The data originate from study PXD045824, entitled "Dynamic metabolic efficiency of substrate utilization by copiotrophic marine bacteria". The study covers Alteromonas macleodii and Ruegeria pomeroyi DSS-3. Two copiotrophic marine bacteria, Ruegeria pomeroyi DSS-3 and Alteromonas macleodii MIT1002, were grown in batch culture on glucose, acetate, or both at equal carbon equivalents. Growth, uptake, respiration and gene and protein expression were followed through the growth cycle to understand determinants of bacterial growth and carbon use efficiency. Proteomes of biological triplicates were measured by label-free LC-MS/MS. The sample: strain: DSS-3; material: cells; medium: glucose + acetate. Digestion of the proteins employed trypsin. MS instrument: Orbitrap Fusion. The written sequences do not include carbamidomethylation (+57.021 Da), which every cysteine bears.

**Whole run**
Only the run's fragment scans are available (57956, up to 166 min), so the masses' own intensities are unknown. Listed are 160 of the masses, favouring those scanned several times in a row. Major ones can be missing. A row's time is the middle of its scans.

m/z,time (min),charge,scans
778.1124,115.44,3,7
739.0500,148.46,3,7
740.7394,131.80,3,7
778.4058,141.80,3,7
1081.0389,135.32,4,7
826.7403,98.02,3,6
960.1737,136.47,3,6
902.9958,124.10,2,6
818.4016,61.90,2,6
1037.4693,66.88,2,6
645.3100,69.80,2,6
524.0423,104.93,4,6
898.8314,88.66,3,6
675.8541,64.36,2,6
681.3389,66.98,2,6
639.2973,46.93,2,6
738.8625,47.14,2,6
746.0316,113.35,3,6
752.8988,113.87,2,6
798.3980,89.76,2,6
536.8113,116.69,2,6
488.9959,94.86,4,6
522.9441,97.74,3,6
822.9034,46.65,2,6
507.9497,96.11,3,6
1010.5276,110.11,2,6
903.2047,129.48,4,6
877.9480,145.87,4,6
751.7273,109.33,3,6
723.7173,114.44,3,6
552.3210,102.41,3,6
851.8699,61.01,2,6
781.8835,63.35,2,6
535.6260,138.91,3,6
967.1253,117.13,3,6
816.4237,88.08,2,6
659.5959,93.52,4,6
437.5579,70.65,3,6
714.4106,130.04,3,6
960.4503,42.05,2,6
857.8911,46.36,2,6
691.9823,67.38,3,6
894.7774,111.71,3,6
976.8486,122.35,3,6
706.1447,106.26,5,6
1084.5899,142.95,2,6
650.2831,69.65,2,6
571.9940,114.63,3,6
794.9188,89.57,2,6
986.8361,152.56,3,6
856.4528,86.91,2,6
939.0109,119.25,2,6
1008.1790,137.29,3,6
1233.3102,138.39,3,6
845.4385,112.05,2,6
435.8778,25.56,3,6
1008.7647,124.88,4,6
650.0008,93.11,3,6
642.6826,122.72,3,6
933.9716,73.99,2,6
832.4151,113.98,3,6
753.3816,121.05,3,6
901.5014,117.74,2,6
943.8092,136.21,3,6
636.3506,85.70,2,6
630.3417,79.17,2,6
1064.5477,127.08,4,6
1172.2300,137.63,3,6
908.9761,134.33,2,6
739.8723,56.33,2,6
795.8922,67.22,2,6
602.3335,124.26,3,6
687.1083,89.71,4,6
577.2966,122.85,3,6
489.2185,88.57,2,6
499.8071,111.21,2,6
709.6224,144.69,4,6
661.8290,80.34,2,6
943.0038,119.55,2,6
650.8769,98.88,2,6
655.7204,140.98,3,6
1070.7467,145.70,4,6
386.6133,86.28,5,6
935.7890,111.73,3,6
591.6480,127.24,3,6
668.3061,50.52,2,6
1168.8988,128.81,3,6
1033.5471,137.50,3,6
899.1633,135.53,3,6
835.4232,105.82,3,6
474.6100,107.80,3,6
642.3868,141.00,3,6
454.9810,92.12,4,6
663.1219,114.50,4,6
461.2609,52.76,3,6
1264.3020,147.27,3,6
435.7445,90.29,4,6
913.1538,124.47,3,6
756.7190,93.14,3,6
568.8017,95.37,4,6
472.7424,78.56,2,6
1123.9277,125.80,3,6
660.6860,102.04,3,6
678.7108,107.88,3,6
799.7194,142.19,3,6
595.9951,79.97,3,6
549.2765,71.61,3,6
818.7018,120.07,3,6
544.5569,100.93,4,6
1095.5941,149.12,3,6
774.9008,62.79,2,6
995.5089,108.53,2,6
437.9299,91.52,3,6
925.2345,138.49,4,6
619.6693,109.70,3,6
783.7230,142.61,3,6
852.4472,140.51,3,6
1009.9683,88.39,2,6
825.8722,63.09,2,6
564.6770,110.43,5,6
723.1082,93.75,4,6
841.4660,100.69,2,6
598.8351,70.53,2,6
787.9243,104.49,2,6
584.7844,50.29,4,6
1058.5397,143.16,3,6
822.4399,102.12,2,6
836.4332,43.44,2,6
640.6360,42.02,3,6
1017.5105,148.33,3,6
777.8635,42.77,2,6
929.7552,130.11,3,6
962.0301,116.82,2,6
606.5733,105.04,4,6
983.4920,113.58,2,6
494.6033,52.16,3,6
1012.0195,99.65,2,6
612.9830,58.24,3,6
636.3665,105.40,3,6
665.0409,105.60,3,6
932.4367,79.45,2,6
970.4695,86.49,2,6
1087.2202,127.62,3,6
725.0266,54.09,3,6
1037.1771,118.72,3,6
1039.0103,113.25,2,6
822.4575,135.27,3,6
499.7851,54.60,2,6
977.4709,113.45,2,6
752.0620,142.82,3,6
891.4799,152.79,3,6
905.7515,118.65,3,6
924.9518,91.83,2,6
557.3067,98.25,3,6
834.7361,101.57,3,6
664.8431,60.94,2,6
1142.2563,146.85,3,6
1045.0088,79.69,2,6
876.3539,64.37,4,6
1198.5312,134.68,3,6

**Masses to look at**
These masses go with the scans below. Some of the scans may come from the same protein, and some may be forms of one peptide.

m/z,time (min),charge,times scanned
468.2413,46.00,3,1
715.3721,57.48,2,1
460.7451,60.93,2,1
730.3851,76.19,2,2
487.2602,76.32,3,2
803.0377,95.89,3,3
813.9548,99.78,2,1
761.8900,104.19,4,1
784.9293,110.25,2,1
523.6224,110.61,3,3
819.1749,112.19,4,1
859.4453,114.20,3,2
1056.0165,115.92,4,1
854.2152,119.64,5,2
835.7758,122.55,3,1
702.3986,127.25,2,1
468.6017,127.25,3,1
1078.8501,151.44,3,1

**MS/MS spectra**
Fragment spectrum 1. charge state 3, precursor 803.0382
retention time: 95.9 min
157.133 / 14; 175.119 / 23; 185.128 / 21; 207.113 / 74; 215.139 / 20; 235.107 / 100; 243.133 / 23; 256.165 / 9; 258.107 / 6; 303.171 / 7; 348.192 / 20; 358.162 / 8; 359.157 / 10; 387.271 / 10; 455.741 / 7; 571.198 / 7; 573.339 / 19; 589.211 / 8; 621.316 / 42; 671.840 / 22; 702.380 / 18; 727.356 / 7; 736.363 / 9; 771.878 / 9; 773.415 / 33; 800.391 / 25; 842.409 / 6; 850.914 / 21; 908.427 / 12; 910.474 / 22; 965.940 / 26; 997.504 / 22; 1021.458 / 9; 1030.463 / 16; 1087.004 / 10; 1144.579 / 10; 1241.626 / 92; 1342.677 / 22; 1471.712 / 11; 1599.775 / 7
Labelled peaks: 175.119 is y1, 387.271 is y3, 573.339 is y5, 702.380 is y6, 773.415 is y7, 910.474 is y8, 455.741 is y8++, 997.504 is y9, 1144.579 is y10, 1241.626 is y11, 621.316 is y11++, 1342.677 is y12, 671.840 is y12++, 1471.712 is y13, 736.363 is y13++, 771.878 is y14++, 1599.775 is y15, 800.391 is y15++, 850.914 is y16++, 908.427 is y17++, 965.940 is y18++, 1030.463 is y19++, 1087.004 is y20++, 235.107 is b2, 348.192 is b3, 727.356 is y13-H2O++, 842.409 is y16-NH3++, 1021.458 is y19-H2O++, 207.113 is a2, 157.133 is internal AL-CO, 185.128 is internal AL, 215.139 is internal LE-CO, 243.133 is internal LE, 258.107 is internal GAE, 358.162 is internal LED, 359.157 is internal TGAE
Proposed peptides:
1. YALEDDTGAETPFSHAEGEVLR (confident)
Source protein: DNA-binding response regulator (SPO3298, Q5LNB4)

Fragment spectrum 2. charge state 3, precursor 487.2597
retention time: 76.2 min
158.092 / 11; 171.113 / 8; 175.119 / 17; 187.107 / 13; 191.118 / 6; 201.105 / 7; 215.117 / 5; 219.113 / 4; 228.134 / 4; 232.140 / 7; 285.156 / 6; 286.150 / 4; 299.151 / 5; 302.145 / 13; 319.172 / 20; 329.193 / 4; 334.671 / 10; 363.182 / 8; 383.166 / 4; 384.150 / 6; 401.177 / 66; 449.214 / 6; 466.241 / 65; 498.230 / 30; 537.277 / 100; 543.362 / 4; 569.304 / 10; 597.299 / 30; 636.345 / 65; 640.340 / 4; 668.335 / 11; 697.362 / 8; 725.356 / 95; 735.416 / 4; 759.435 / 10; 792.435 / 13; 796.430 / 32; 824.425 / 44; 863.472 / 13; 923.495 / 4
Labelled peaks: 175.119 is y1, 232.140 is y2, 319.172 is y3, 466.241 is y4, 537.277 is y5, 636.345 is y6, 735.416 is y7, 792.435 is y8, 863.472 is y9, 286.150 is b2, 401.177 is b3, 498.230 is b4, 597.299 is b5, 299.151 is b5++, 668.335 is b6, 334.671 is b6++, 725.356 is b7, 363.182 is b7++, 824.425 is b8, 923.495 is b9, 158.092 is y1-NH3, 302.145 is y3-NH3, 449.214 is y4-NH3, 383.166 is b3-H2O, 384.150 is b3-NH3, 569.304 is a5, 640.340 is a6, 697.362 is a7, 796.430 is a8, 171.113 is internal VA, 191.118 is internal AF-CO, 219.113 is internal AF, 228.134 is internal VAG
Proposed peptides:
1. REDPVAGVVAFSGR (confident)
Source protein: Phospholipase/carboxylesterase family protein (SPO2126, Q5LRK1)

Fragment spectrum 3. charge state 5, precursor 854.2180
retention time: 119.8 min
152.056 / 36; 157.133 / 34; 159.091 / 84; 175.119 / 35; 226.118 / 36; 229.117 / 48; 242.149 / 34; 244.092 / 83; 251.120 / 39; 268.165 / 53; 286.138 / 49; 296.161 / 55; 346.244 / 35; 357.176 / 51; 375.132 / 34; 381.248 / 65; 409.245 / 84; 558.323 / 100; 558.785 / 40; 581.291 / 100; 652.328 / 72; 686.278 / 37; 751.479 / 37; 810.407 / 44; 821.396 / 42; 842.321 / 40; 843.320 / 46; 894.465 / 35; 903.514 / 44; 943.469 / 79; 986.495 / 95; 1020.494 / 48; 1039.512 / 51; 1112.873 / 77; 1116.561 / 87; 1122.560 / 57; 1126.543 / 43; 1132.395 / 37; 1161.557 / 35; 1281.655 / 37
Labelled peaks: -
Proposed peptides: unassigned

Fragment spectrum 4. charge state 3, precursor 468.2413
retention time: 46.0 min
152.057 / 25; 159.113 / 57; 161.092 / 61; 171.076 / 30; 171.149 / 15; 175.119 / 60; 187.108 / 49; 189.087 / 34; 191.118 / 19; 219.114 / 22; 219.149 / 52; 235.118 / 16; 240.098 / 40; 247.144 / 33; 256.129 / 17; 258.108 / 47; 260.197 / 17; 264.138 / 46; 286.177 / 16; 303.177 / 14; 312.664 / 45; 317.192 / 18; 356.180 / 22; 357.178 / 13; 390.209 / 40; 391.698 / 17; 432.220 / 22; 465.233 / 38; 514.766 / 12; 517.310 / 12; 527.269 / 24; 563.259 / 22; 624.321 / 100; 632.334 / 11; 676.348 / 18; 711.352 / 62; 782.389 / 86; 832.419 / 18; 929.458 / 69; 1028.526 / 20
Labelled peaks: 175.119 is y1, 303.177 is y3, 390.209 is y4, 527.269 is y5, 264.138 is y5++, 624.321 is y6, 312.664 is y6++, 711.352 is y7, 356.180 is y7++, 782.389 is y8, 391.698 is y8++, 929.458 is y9, 465.233 is y9++, 1028.526 is y10, 514.766 is y10++, 189.087 is b2, 171.076 is b2-H2O, 258.108 is b3-H2O, 357.178 is b4-H2O, 161.092 is a2, 159.113 is internal SV-CO, 187.108 is internal SV, 191.118 is internal FA-CO, 219.114 is internal FA, 219.149 is internal VF-CO, 235.118 is internal PH, 247.144 is internal VF, 256.129 is internal ASP, 286.177 is internal SVV
Proposed peptides:
1. TSSVVFASPHSGAR (confident)
Source protein: N-formylglutamate amidohydrolase family protein (SPO3282, Q5LNC9)

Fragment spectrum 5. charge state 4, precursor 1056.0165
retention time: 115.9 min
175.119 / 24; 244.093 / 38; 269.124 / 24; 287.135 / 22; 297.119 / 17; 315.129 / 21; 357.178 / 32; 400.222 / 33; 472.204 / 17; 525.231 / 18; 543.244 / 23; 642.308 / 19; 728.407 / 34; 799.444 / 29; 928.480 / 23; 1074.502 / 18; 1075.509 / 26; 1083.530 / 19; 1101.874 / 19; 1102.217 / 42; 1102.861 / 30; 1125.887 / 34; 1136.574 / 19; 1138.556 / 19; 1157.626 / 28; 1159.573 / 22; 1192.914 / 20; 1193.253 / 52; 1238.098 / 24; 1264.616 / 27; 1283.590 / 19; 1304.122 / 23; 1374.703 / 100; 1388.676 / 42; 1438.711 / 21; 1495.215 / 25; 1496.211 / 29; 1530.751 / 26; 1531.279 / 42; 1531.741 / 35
Labelled peaks: -
Proposed peptides: none found

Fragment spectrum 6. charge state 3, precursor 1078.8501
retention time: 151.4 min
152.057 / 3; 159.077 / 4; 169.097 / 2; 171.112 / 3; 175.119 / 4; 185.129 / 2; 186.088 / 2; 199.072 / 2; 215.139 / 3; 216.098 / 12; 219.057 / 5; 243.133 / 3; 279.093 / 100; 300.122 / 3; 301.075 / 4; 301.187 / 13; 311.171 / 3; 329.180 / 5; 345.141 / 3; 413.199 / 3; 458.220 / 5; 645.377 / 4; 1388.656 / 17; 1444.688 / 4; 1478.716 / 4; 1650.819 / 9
Labelled peaks: -
Proposed peptides: unknown

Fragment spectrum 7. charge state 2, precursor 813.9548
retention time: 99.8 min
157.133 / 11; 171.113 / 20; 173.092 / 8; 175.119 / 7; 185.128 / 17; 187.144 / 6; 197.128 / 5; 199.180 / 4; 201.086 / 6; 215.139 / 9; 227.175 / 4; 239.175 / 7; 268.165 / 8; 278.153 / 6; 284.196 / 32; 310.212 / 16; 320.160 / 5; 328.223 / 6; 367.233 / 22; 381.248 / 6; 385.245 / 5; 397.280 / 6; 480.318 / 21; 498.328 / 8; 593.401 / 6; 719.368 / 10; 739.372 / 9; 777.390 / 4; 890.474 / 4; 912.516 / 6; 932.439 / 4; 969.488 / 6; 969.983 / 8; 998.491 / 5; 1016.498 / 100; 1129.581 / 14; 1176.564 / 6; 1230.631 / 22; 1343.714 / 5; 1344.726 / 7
Labelled peaks: 719.368 is y7, 1016.498 is y10, 1129.581 is y11, 1230.631 is y12, 1343.714 is y13, 171.113 is b2, 284.196 is b3, 397.280 is b4, 498.328 is b5, 998.491 is y10-H2O, 480.318 is b5-H2O, 593.401 is b6-H2O, 173.092 is internal TA, 187.144 is internal LT-CO, 197.128 is internal LT-H2O, 199.180 is internal LL-CO, 201.086 is internal AE, 215.139 is internal LT, 227.175 is internal LL, 310.212 is internal LLT-H2O, 328.223 is internal LLT, 1344.726 is y13 isotope
Proposed peptides:
1. AVLLTLPAEGRLDTAS (probable)
Source protein: DUF599 domain-containing protein (SPO3477, Q5LMT5)

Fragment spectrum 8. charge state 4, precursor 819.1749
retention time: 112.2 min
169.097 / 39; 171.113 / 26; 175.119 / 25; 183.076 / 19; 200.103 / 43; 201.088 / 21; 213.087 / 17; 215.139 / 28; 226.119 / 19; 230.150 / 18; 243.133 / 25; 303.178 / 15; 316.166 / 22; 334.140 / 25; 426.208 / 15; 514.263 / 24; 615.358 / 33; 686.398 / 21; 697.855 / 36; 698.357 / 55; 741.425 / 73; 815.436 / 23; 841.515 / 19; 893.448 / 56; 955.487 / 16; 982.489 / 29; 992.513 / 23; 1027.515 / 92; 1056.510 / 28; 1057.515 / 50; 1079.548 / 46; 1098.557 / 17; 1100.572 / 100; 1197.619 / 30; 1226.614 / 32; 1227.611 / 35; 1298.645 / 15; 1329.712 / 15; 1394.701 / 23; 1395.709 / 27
Labelled peaks: 175.119 is y1, 741.425 is y7, 1100.572 is y10, 1329.712 is y12, 982.489 is y18++, 992.513 is y27+++, 200.103 is b2, 698.357 is b6, 955.487 is b9, 1197.619 is b11, 183.076 is b2-NH3
Proposed peptides:
1. AQVQDRVTGLELGADDYITKPFDPAEVVAR (probable)
Source protein: DNA-binding response regulator (SPO3298, Q5LNB4)
Probable co-eluting peptide: IEPAFSVSEFVQGAR (2+, m/z 818.92): 243.133 is b2, 303.178 is y3, 893.448 is y8, 1079.548 is y10, 1226.614 is y11, 1394.701 is y13

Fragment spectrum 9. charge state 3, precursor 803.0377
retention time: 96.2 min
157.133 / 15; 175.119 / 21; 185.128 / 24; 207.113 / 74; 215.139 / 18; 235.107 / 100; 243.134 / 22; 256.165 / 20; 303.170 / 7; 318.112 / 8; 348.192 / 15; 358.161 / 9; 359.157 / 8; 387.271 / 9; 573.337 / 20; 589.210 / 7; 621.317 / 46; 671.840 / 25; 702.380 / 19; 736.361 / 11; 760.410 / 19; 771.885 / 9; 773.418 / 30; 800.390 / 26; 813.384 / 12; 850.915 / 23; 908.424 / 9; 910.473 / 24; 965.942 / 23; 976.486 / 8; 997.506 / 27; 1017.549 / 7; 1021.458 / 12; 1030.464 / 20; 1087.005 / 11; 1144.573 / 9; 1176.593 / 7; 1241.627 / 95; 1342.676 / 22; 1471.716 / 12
Same precursor as scan 1 and at about the same time. Shared peaks include that scan's y13++, y14++, y15++, y16++, y17++, y18++, y19++ and y20++.
Labelled peaks: 175.119 is y1, 387.271 is y3, 573.337 is y5, 702.380 is y6, 773.418 is y7, 910.473 is y8, 997.506 is y9, 1144.573 is y10, 1241.627 is y11, 621.317 is y11++, 1342.676 is y12, 671.840 is y12++, 1471.716 is y13, 736.361 is y13++, 771.885 is y14++, 800.390 is y15++, 850.915 is y16++, 908.424 is y17++, 965.942 is y18++, 1030.464 is y19++, 1087.005 is y20++, 235.107 is b2, 348.192 is b3, 1021.458 is y19-H2O++, 207.113 is a2, 157.133 is internal AL-CO, 185.128 is internal AL, 215.139 is internal LE-CO, 243.134 is internal LE, 358.161 is internal LED, 359.157 is internal TGAE
Proposed peptides:
1. YALEDDTGAETPFSHAEGEVLR (confident)
Source protein: DNA-binding response regulator (SPO3298, Q5LNB4)
Probable co-eluting peptide: MADLSLTDPAAFQAR (2+, m/z 803.90): 318.112 is b3, 760.410 is y7, 976.486 is y9, 1176.593 is y11

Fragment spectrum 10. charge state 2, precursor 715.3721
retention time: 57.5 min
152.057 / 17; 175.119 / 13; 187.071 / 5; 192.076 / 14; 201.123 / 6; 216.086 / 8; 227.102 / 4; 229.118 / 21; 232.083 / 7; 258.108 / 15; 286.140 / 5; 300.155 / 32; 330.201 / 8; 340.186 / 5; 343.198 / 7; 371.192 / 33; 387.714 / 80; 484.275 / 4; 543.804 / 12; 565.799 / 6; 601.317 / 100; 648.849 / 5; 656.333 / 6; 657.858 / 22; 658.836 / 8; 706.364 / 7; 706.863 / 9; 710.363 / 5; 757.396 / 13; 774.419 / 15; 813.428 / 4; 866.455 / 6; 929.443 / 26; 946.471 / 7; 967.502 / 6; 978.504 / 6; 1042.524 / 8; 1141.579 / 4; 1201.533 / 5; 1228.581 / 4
Labelled peaks: 774.419 is y7, 387.714 is y7++, 946.471 is y9, 565.799 is y11++, 601.317 is y12++, 658.836 is y13++, 229.118 is b2, 300.155 is b3, 371.192 is b4, 484.275 is b5, 648.849 is b13++, 757.396 is y7-NH3, 929.443 is y9-NH3, 1042.524 is y10-NH3, 201.123 is a2, 343.198 is a4, 706.364 is prec-H2O++, 706.863 is prec-NH3++, 187.071 is internal DA, 258.108 is internal DAA, 286.140 is internal IGD
Proposed peptides:
1. IDAAIGDGSALRRD (confident)
Source protein: Outer membrane protein, OmpH family (SPO1671, Q5LSU5)

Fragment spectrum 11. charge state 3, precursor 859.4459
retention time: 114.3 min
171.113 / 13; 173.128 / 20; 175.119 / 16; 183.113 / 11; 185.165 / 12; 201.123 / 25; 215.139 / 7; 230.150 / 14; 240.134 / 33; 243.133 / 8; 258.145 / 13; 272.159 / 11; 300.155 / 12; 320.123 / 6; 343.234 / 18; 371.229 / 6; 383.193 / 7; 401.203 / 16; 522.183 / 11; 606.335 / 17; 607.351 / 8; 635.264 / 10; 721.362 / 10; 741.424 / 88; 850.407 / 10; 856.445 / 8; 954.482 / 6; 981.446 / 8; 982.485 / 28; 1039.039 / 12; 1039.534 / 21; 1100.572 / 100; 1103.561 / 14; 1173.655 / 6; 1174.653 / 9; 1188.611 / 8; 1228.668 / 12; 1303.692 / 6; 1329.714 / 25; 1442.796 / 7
Compared with scan 8, this peptide measures about 697.35 Da lighter. Shared peaks include that scan's y1, y10, y12 and y18++.
Labelled peaks: 175.119 is y1, 1100.572 is y10, 1228.668 is y11, 1329.714 is y12, 1442.796 is y13, 982.485 is y18++, 1039.039 is y19++, 1103.561 is y20++, 1188.611 is y22++, 201.123 is b2, 258.145 is b3, 371.229 is b4, 856.445 is b9, 183.113 is b2-H2O, 240.134 is b3-H2O, 173.128 is a2, 230.150 is a3, 343.234 is a4, 171.113 is internal GL, 215.139 is internal IT, 243.133 is internal LE, 272.159 is internal TGL, 300.155 is internal GLE, 401.203 is internal TGLE, 1039.534 is y19++ isotope
Proposed peptides:
1. VTGLELGADDYITKPFDPAEVVAR (confident)
Source protein: DNA-binding response regulator (SPO3298, Q5LNB4)
Probable co-eluting peptide: VIDGFMAQTGDVANGDMEDGFNIR (3+, m/z 858.05): 606.335 is y5, 721.362 is y6, 850.407 is y7, 981.446 is y8

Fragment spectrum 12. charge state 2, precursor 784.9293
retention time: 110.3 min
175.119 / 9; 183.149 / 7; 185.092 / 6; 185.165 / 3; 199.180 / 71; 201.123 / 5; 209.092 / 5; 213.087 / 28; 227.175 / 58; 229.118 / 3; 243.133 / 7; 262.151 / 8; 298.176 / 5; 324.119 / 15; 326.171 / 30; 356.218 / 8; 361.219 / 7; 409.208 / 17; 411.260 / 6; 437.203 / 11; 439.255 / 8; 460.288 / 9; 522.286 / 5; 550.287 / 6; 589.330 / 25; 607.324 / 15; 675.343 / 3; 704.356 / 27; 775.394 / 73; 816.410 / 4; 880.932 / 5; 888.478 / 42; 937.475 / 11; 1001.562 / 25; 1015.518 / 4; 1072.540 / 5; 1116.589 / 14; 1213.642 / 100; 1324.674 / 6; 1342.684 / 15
Labelled peaks: 175.119 is y1, 262.151 is y2, 361.219 is y3, 460.288 is y4, 589.330 is y5, 704.356 is y6, 775.394 is y7, 888.478 is y8, 1001.562 is y9, 1116.589 is y10, 1213.642 is y11, 607.324 is y11++, 1342.684 is y12, 227.175 is b2, 356.218 is b3, 1324.674 is y12-H2O, 550.287 is b5-H2O, 199.180 is a2, 185.092 is internal PD-CO, 201.123 is internal DL-CO, 213.087 is internal PD, 229.118 is internal DL, 243.133 is internal LE, 326.171 is internal PDL, 439.255 is internal PDLL
Proposed peptides:
1. LLEPDLLADEVVSR (confident)
Source protein: Phospholipase/carboxylesterase family protein (SPO2126, Q5LRK1)

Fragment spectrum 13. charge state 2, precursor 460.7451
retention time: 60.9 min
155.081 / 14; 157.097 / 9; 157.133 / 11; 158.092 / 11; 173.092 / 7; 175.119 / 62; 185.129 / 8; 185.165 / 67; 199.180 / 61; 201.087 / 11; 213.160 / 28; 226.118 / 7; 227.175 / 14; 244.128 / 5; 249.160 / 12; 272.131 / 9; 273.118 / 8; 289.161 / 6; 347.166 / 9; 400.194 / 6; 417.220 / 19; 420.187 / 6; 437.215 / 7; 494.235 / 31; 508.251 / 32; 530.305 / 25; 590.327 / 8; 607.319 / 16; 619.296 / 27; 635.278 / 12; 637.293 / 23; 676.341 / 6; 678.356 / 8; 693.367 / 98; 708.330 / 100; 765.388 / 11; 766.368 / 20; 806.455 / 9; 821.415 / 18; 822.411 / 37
Labelled peaks: 175.119 is y1, 437.215 is y3, 508.251 is y4, 637.293 is y5, 708.330 is y6, 821.415 is y7, 213.160 is b2, 158.092 is y1-NH3, 273.118 is y2-NH3, 420.187 is y3-NH3, 185.165 is a2, 157.133 is internal LA-CO, 173.092 is internal AE-CO, 185.129 is internal LA, 201.087 is internal AE
Proposed peptides:
1. VLAEAFDR (confident)
Source protein: Outer membrane protein, OmpH family (SPO1671, Q5LSU5)
Probable co-eluting peptide: LIYLQNR (2+, m/z 460.27): 227.175 is b2, 289.161 is y2, 417.220 is y3, 530.305 is y4, 693.367 is y5, 806.455 is y6

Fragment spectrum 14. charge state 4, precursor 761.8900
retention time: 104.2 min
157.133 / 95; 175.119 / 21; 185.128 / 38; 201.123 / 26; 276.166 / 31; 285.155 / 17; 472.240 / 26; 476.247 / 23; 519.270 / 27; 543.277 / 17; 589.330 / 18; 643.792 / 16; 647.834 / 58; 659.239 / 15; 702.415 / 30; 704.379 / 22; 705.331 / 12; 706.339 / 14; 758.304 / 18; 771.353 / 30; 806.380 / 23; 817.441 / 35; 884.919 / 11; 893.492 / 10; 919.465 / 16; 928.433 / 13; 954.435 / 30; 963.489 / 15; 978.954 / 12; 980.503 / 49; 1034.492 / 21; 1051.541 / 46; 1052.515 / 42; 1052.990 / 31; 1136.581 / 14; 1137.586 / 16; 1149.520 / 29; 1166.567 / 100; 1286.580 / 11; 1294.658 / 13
Labelled peaks: -
Proposed peptides: unassigned
Part of the spectrum fits: ALSDGFDHVFTSGGIGPTHDDITADCIAR (4+, m/z 762.10): 175.119 is y1, 185.128 is b2, 519.270 is y4, 705.331 is y6, 806.380 is y7, 919.465 is y8, 1034.492 is y9, 1149.520 is y10, 1286.580 is y11

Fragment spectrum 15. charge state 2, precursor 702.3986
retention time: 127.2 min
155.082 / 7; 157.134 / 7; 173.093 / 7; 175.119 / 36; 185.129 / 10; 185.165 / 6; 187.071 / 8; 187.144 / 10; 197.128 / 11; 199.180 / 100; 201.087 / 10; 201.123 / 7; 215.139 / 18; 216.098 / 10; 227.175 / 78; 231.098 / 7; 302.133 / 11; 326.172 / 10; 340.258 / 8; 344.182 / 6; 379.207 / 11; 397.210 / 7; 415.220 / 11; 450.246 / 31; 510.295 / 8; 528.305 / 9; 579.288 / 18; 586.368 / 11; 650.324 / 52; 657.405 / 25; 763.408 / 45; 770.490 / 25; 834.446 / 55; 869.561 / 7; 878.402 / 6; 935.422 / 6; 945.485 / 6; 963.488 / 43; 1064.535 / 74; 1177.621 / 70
Labelled peaks: 175.119 is y1, 379.207 is y3, 450.246 is y4, 579.288 is y5, 650.324 is y6, 763.408 is y7, 834.446 is y8, 963.488 is y9, 1064.535 is y10, 1177.621 is y11, 227.175 is b2, 340.258 is b3, 945.485 is y9-H2O, 199.180 is a2, 157.134 is internal AL-CO, 173.093 is internal EA-CO, 185.129 is internal AL, 187.144 is internal LT-CO, 197.128 is internal LT-H2O, 201.087 is internal EA, 215.139 is internal LT, 231.098 is internal TE, 302.133 is internal TEA, 326.172 is internal LTE-H2O, 344.182 is internal LTE, 415.220 is internal LTEA
Proposed peptides:
1. LILTEALAEAGFR (confident)
Source protein: DNA-binding response regulator (SPO3298, Q5LNB4)
Probable co-eluting peptide: TNDEAGDGTTTATVLAQAIVR (3+, m/z 702.02): 216.098 is b2, 586.368 is y5, 657.405 is y6, 770.490 is y7, 869.561 is y8

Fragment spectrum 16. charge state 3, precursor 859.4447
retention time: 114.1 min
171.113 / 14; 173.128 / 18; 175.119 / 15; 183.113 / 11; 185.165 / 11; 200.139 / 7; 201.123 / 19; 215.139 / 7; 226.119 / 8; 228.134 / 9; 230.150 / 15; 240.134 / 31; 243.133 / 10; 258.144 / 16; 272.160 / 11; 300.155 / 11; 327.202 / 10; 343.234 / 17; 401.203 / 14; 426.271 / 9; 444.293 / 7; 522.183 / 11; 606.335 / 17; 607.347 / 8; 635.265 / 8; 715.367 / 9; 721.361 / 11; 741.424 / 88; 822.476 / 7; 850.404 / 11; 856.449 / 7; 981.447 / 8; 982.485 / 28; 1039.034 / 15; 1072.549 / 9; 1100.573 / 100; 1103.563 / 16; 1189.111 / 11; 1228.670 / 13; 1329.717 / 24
Same precursor as scan 11 and at about the same time. Recurring here: scan 11's b9, y1, y10, y11, y12, y18++, y19++ and y20++.
Labelled peaks: 175.119 is y1, 444.293 is y4, 1100.573 is y10, 1228.670 is y11, 1329.717 is y12, 982.485 is y18++, 1039.034 is y19++, 1103.563 is y20++, 201.123 is b2, 258.144 is b3, 856.449 is b9, 183.113 is b2-H2O, 240.134 is b3-H2O, 173.128 is a2, 230.150 is a3, 171.113 is internal GL, 215.139 is internal IT, 243.133 is internal LE, 272.160 is internal TGL, 300.155 is internal GLE, 327.202 is internal TKP, 343.234 is internal ITK, 401.203 is internal TGLE
Proposed peptides:
1. VTGLELGADDYITKPFDPAEVVAR (confident)
Source protein: DNA-binding response regulator (SPO3298, Q5LNB4)
Probable co-eluting peptide: VIDGFMAQTGDVANGDMEDGFNIR (3+, m/z 858.05): 606.335 is y5, 721.361 is y6, 850.404 is y7, 981.447 is y8

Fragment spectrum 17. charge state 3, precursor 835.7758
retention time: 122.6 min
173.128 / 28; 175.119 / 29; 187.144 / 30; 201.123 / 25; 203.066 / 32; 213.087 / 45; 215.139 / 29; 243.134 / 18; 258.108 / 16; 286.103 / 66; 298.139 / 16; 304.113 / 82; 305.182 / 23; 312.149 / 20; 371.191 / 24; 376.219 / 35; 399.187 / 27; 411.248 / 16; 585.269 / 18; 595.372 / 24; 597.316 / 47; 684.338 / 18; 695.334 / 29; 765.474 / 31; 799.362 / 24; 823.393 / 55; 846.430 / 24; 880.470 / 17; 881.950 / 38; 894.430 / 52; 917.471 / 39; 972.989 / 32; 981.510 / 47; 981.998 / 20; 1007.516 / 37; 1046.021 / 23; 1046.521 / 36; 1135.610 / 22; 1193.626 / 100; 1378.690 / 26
Labelled peaks: 175.119 is y1, 411.248 is y3, 595.372 is y5, 765.474 is y7, 1193.626 is y11, 597.316 is y11++, 201.123 is b2, 173.128 is a2, 585.269 is internal PDVCL, 684.338 is internal PDVCLV
Proposed peptides:
1. VTPDVCLVDLSLPDTDGLALVHR (probable)
Source protein: DNA-binding response regulator (SPO3298, Q5LNB4)
Probable co-eluting peptide: SDTLEQAAAELNEKLAGAGFDASAK (3+, m/z 836.41): 203.066 is b2, 304.113 is b3, 305.182 is y3, 376.219 is y4, 695.334 is y7, 823.393 is y9, 894.430 is y10, 1007.516 is y11, 1135.610 is y12, 1378.690 is y14

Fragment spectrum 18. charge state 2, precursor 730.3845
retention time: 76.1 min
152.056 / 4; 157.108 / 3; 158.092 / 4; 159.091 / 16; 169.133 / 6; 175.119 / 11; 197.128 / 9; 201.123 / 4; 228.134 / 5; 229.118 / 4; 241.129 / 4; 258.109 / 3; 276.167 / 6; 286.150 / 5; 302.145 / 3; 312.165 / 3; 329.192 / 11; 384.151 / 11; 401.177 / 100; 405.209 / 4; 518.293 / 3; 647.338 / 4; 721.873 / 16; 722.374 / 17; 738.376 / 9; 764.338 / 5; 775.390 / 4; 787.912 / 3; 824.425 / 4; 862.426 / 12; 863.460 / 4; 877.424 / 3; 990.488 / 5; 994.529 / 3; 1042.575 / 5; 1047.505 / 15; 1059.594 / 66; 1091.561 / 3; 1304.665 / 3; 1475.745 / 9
The same neutral mass as scan 2, in a different charge state and at about the same time. The peaks in common include scan 2's b2, b3, b8 and y1.
Labelled peaks: 175.119 is y1, 1059.594 is y11, 286.150 is b2, 401.177 is b3, 824.425 is b8, 994.529 is b10, 157.108 is y1-H2O, 158.092 is y1-NH3, 302.145 is y3-NH3, 1042.575 is y11-NH3, 384.151 is b3-NH3, 721.873 is prec-NH3++, 169.133 is internal PV-CO, 197.128 is internal PV, 228.134 is internal VAG, 722.374 is prec-NH3++ isotope
Proposed peptides:
1. REDPVAGVVAFSGR (probable)
Source protein: Phospholipase/carboxylesterase family protein (SPO2126, Q5LRK1)

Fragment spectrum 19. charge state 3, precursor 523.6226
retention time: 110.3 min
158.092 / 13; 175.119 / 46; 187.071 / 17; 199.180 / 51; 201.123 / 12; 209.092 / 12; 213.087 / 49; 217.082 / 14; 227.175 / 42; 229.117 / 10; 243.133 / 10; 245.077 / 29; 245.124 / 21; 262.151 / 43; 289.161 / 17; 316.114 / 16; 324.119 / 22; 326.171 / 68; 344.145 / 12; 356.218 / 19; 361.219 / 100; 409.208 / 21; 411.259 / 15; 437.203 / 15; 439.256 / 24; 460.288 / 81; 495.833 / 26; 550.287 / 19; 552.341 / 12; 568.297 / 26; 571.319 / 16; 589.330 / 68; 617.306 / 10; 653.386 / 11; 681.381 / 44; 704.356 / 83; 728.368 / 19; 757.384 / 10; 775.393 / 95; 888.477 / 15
The same neutral mass as scan 12, in a different charge state and at about the same time. The peaks in common include scan 12's y1, y2, y3, y4, y5, y6, y7 and y8.
Labelled peaks: 175.119 is y1, 262.151 is y2, 361.219 is y3, 460.288 is y4, 589.330 is y5, 704.356 is y6, 775.393 is y7, 888.477 is y8, 227.175 is b2, 356.218 is b3, 568.297 is b5, 681.381 is b6, 158.092 is y1-NH3, 245.124 is y2-NH3, 571.319 is y5-H2O, 757.384 is y7-H2O, 550.287 is b5-H2O, 199.180 is a2, 653.386 is a6, 187.071 is internal AD, 201.123 is internal DL-CO, 213.087 is internal PD, 217.082 is internal DE-CO, 229.117 is internal DL, 243.133 is internal LE, 245.077 is internal DE, 316.114 is internal ADE, 326.171 is internal PDL, 344.145 is internal DEV, 439.256 is internal PDLL
Proposed peptides:
1. LLEPDLLADEVVSR (confident)
Source protein: Phospholipase/carboxylesterase family protein (SPO2126, Q5LRK1)

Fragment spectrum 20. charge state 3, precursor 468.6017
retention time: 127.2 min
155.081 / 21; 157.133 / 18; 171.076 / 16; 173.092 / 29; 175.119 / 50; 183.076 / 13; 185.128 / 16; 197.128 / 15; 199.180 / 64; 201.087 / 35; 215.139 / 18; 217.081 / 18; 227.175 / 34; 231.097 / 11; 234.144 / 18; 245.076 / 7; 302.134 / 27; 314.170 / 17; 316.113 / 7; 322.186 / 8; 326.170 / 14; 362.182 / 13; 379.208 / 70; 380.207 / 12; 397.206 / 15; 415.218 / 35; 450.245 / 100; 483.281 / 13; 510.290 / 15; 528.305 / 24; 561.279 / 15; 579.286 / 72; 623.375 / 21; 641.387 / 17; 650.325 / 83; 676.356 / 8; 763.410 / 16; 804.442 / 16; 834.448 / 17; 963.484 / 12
Same neutral mass as scan 15, in a different charge state and at about the same time. The peaks in common include scan 15's y1, y3, y4, y5, y6, y7, y8 and y9.
Labelled peaks: 175.119 is y1, 322.186 is y2, 379.208 is y3, 450.245 is y4, 579.286 is y5, 650.325 is y6, 763.410 is y7, 834.448 is y8, 963.484 is y9, 227.175 is b2, 641.387 is b6, 362.182 is y3-NH3, 561.279 is y5-H2O, 623.375 is b6-H2O, 199.180 is a2, 157.133 is internal AL-CO, 173.092 is internal EA-CO, 183.076 is internal EA-H2O, 185.128 is internal AL, 197.128 is internal LT-H2O, 201.087 is internal EA, 215.139 is internal LT, 231.097 is internal TE, 302.134 is internal TEA, 314.170 is internal EAL, 415.218 is internal LTEA
Proposed peptides:
1. LILTEALAEAGFR (confident)
Source protein: DNA-binding response regulator (SPO3298, Q5LNB4)

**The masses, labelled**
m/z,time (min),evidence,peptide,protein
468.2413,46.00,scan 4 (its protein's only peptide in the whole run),TSSVVFASPHSGAR,N-formylglutamate amidohydrolase family protein (Q5LNC9) (rests on one peptide)
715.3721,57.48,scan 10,IDAAIGDGSALRRD,"Outer membrane protein, OmpH family (Q5LSU5)"
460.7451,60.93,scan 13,VLAEAFDR,"Outer membrane protein, OmpH family (Q5LSU5)"
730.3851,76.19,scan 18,REDPVAGVVAFSGR,Phospholipase/carboxylesterase family protein (Q5LRK1)
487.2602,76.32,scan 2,REDPVAGVVAFSGR,Phospholipase/carboxylesterase family protein (Q5LRK1)
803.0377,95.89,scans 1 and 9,YALEDDTGAETPFSHAEGEVLR,DNA-binding response regulator (Q5LNB4)
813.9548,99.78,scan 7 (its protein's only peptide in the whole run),AVLLTLPAEGRLDTAS,DUF599 domain-containing protein (Q5LMT5) (rests on one peptide)
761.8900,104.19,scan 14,unassigned,-
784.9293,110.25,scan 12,LLEPDLLADEVVSR,Phospholipase/carboxylesterase family protein (Q5LRK1)
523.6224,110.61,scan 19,LLEPDLLADEVVSR,Phospholipase/carboxylesterase family protein (Q5LRK1)
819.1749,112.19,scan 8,AQVQDRVTGLELGADDYITKPFDPAEVVAR,DNA-binding response regulator (Q5LNB4)
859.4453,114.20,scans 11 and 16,VTGLELGADDYITKPFDPAEVVAR,DNA-binding response regulator (Q5LNB4)
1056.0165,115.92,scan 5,unassigned,-
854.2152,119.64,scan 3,unassigned,-
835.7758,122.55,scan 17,VTPDVCLVDLSLPDTDGLALVHR,DNA-binding response regulator (Q5LNB4)
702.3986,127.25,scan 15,LILTEALAEAGFR,DNA-binding response regulator (Q5LNB4)
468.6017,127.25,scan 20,LILTEALAEAGFR,DNA-binding response regulator (Q5LNB4)
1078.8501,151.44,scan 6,unassigned,-

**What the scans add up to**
- Scans 1, 8, 9, 11, 15, 16, 17 and 20: 5 peptides of DNA-binding response regulator (SPO3298, Q5LNB4). These scans cover residues 17-29, 46-68, 84-113 and 145-166 of its 235 residues.
- Scans 2, 12, 18 and 19: 2 peptides of Phospholipase/carboxylesterase family protein (SPO2126, Q5LRK1). These scans cover residues 130-157 of its 221 residues.
- Scans 10 and 13: 2 peptides of Outer membrane protein, OmpH family (SPO1671, Q5LSU5). These scans cover residues 100-107 and 177-190 of its 190 residues.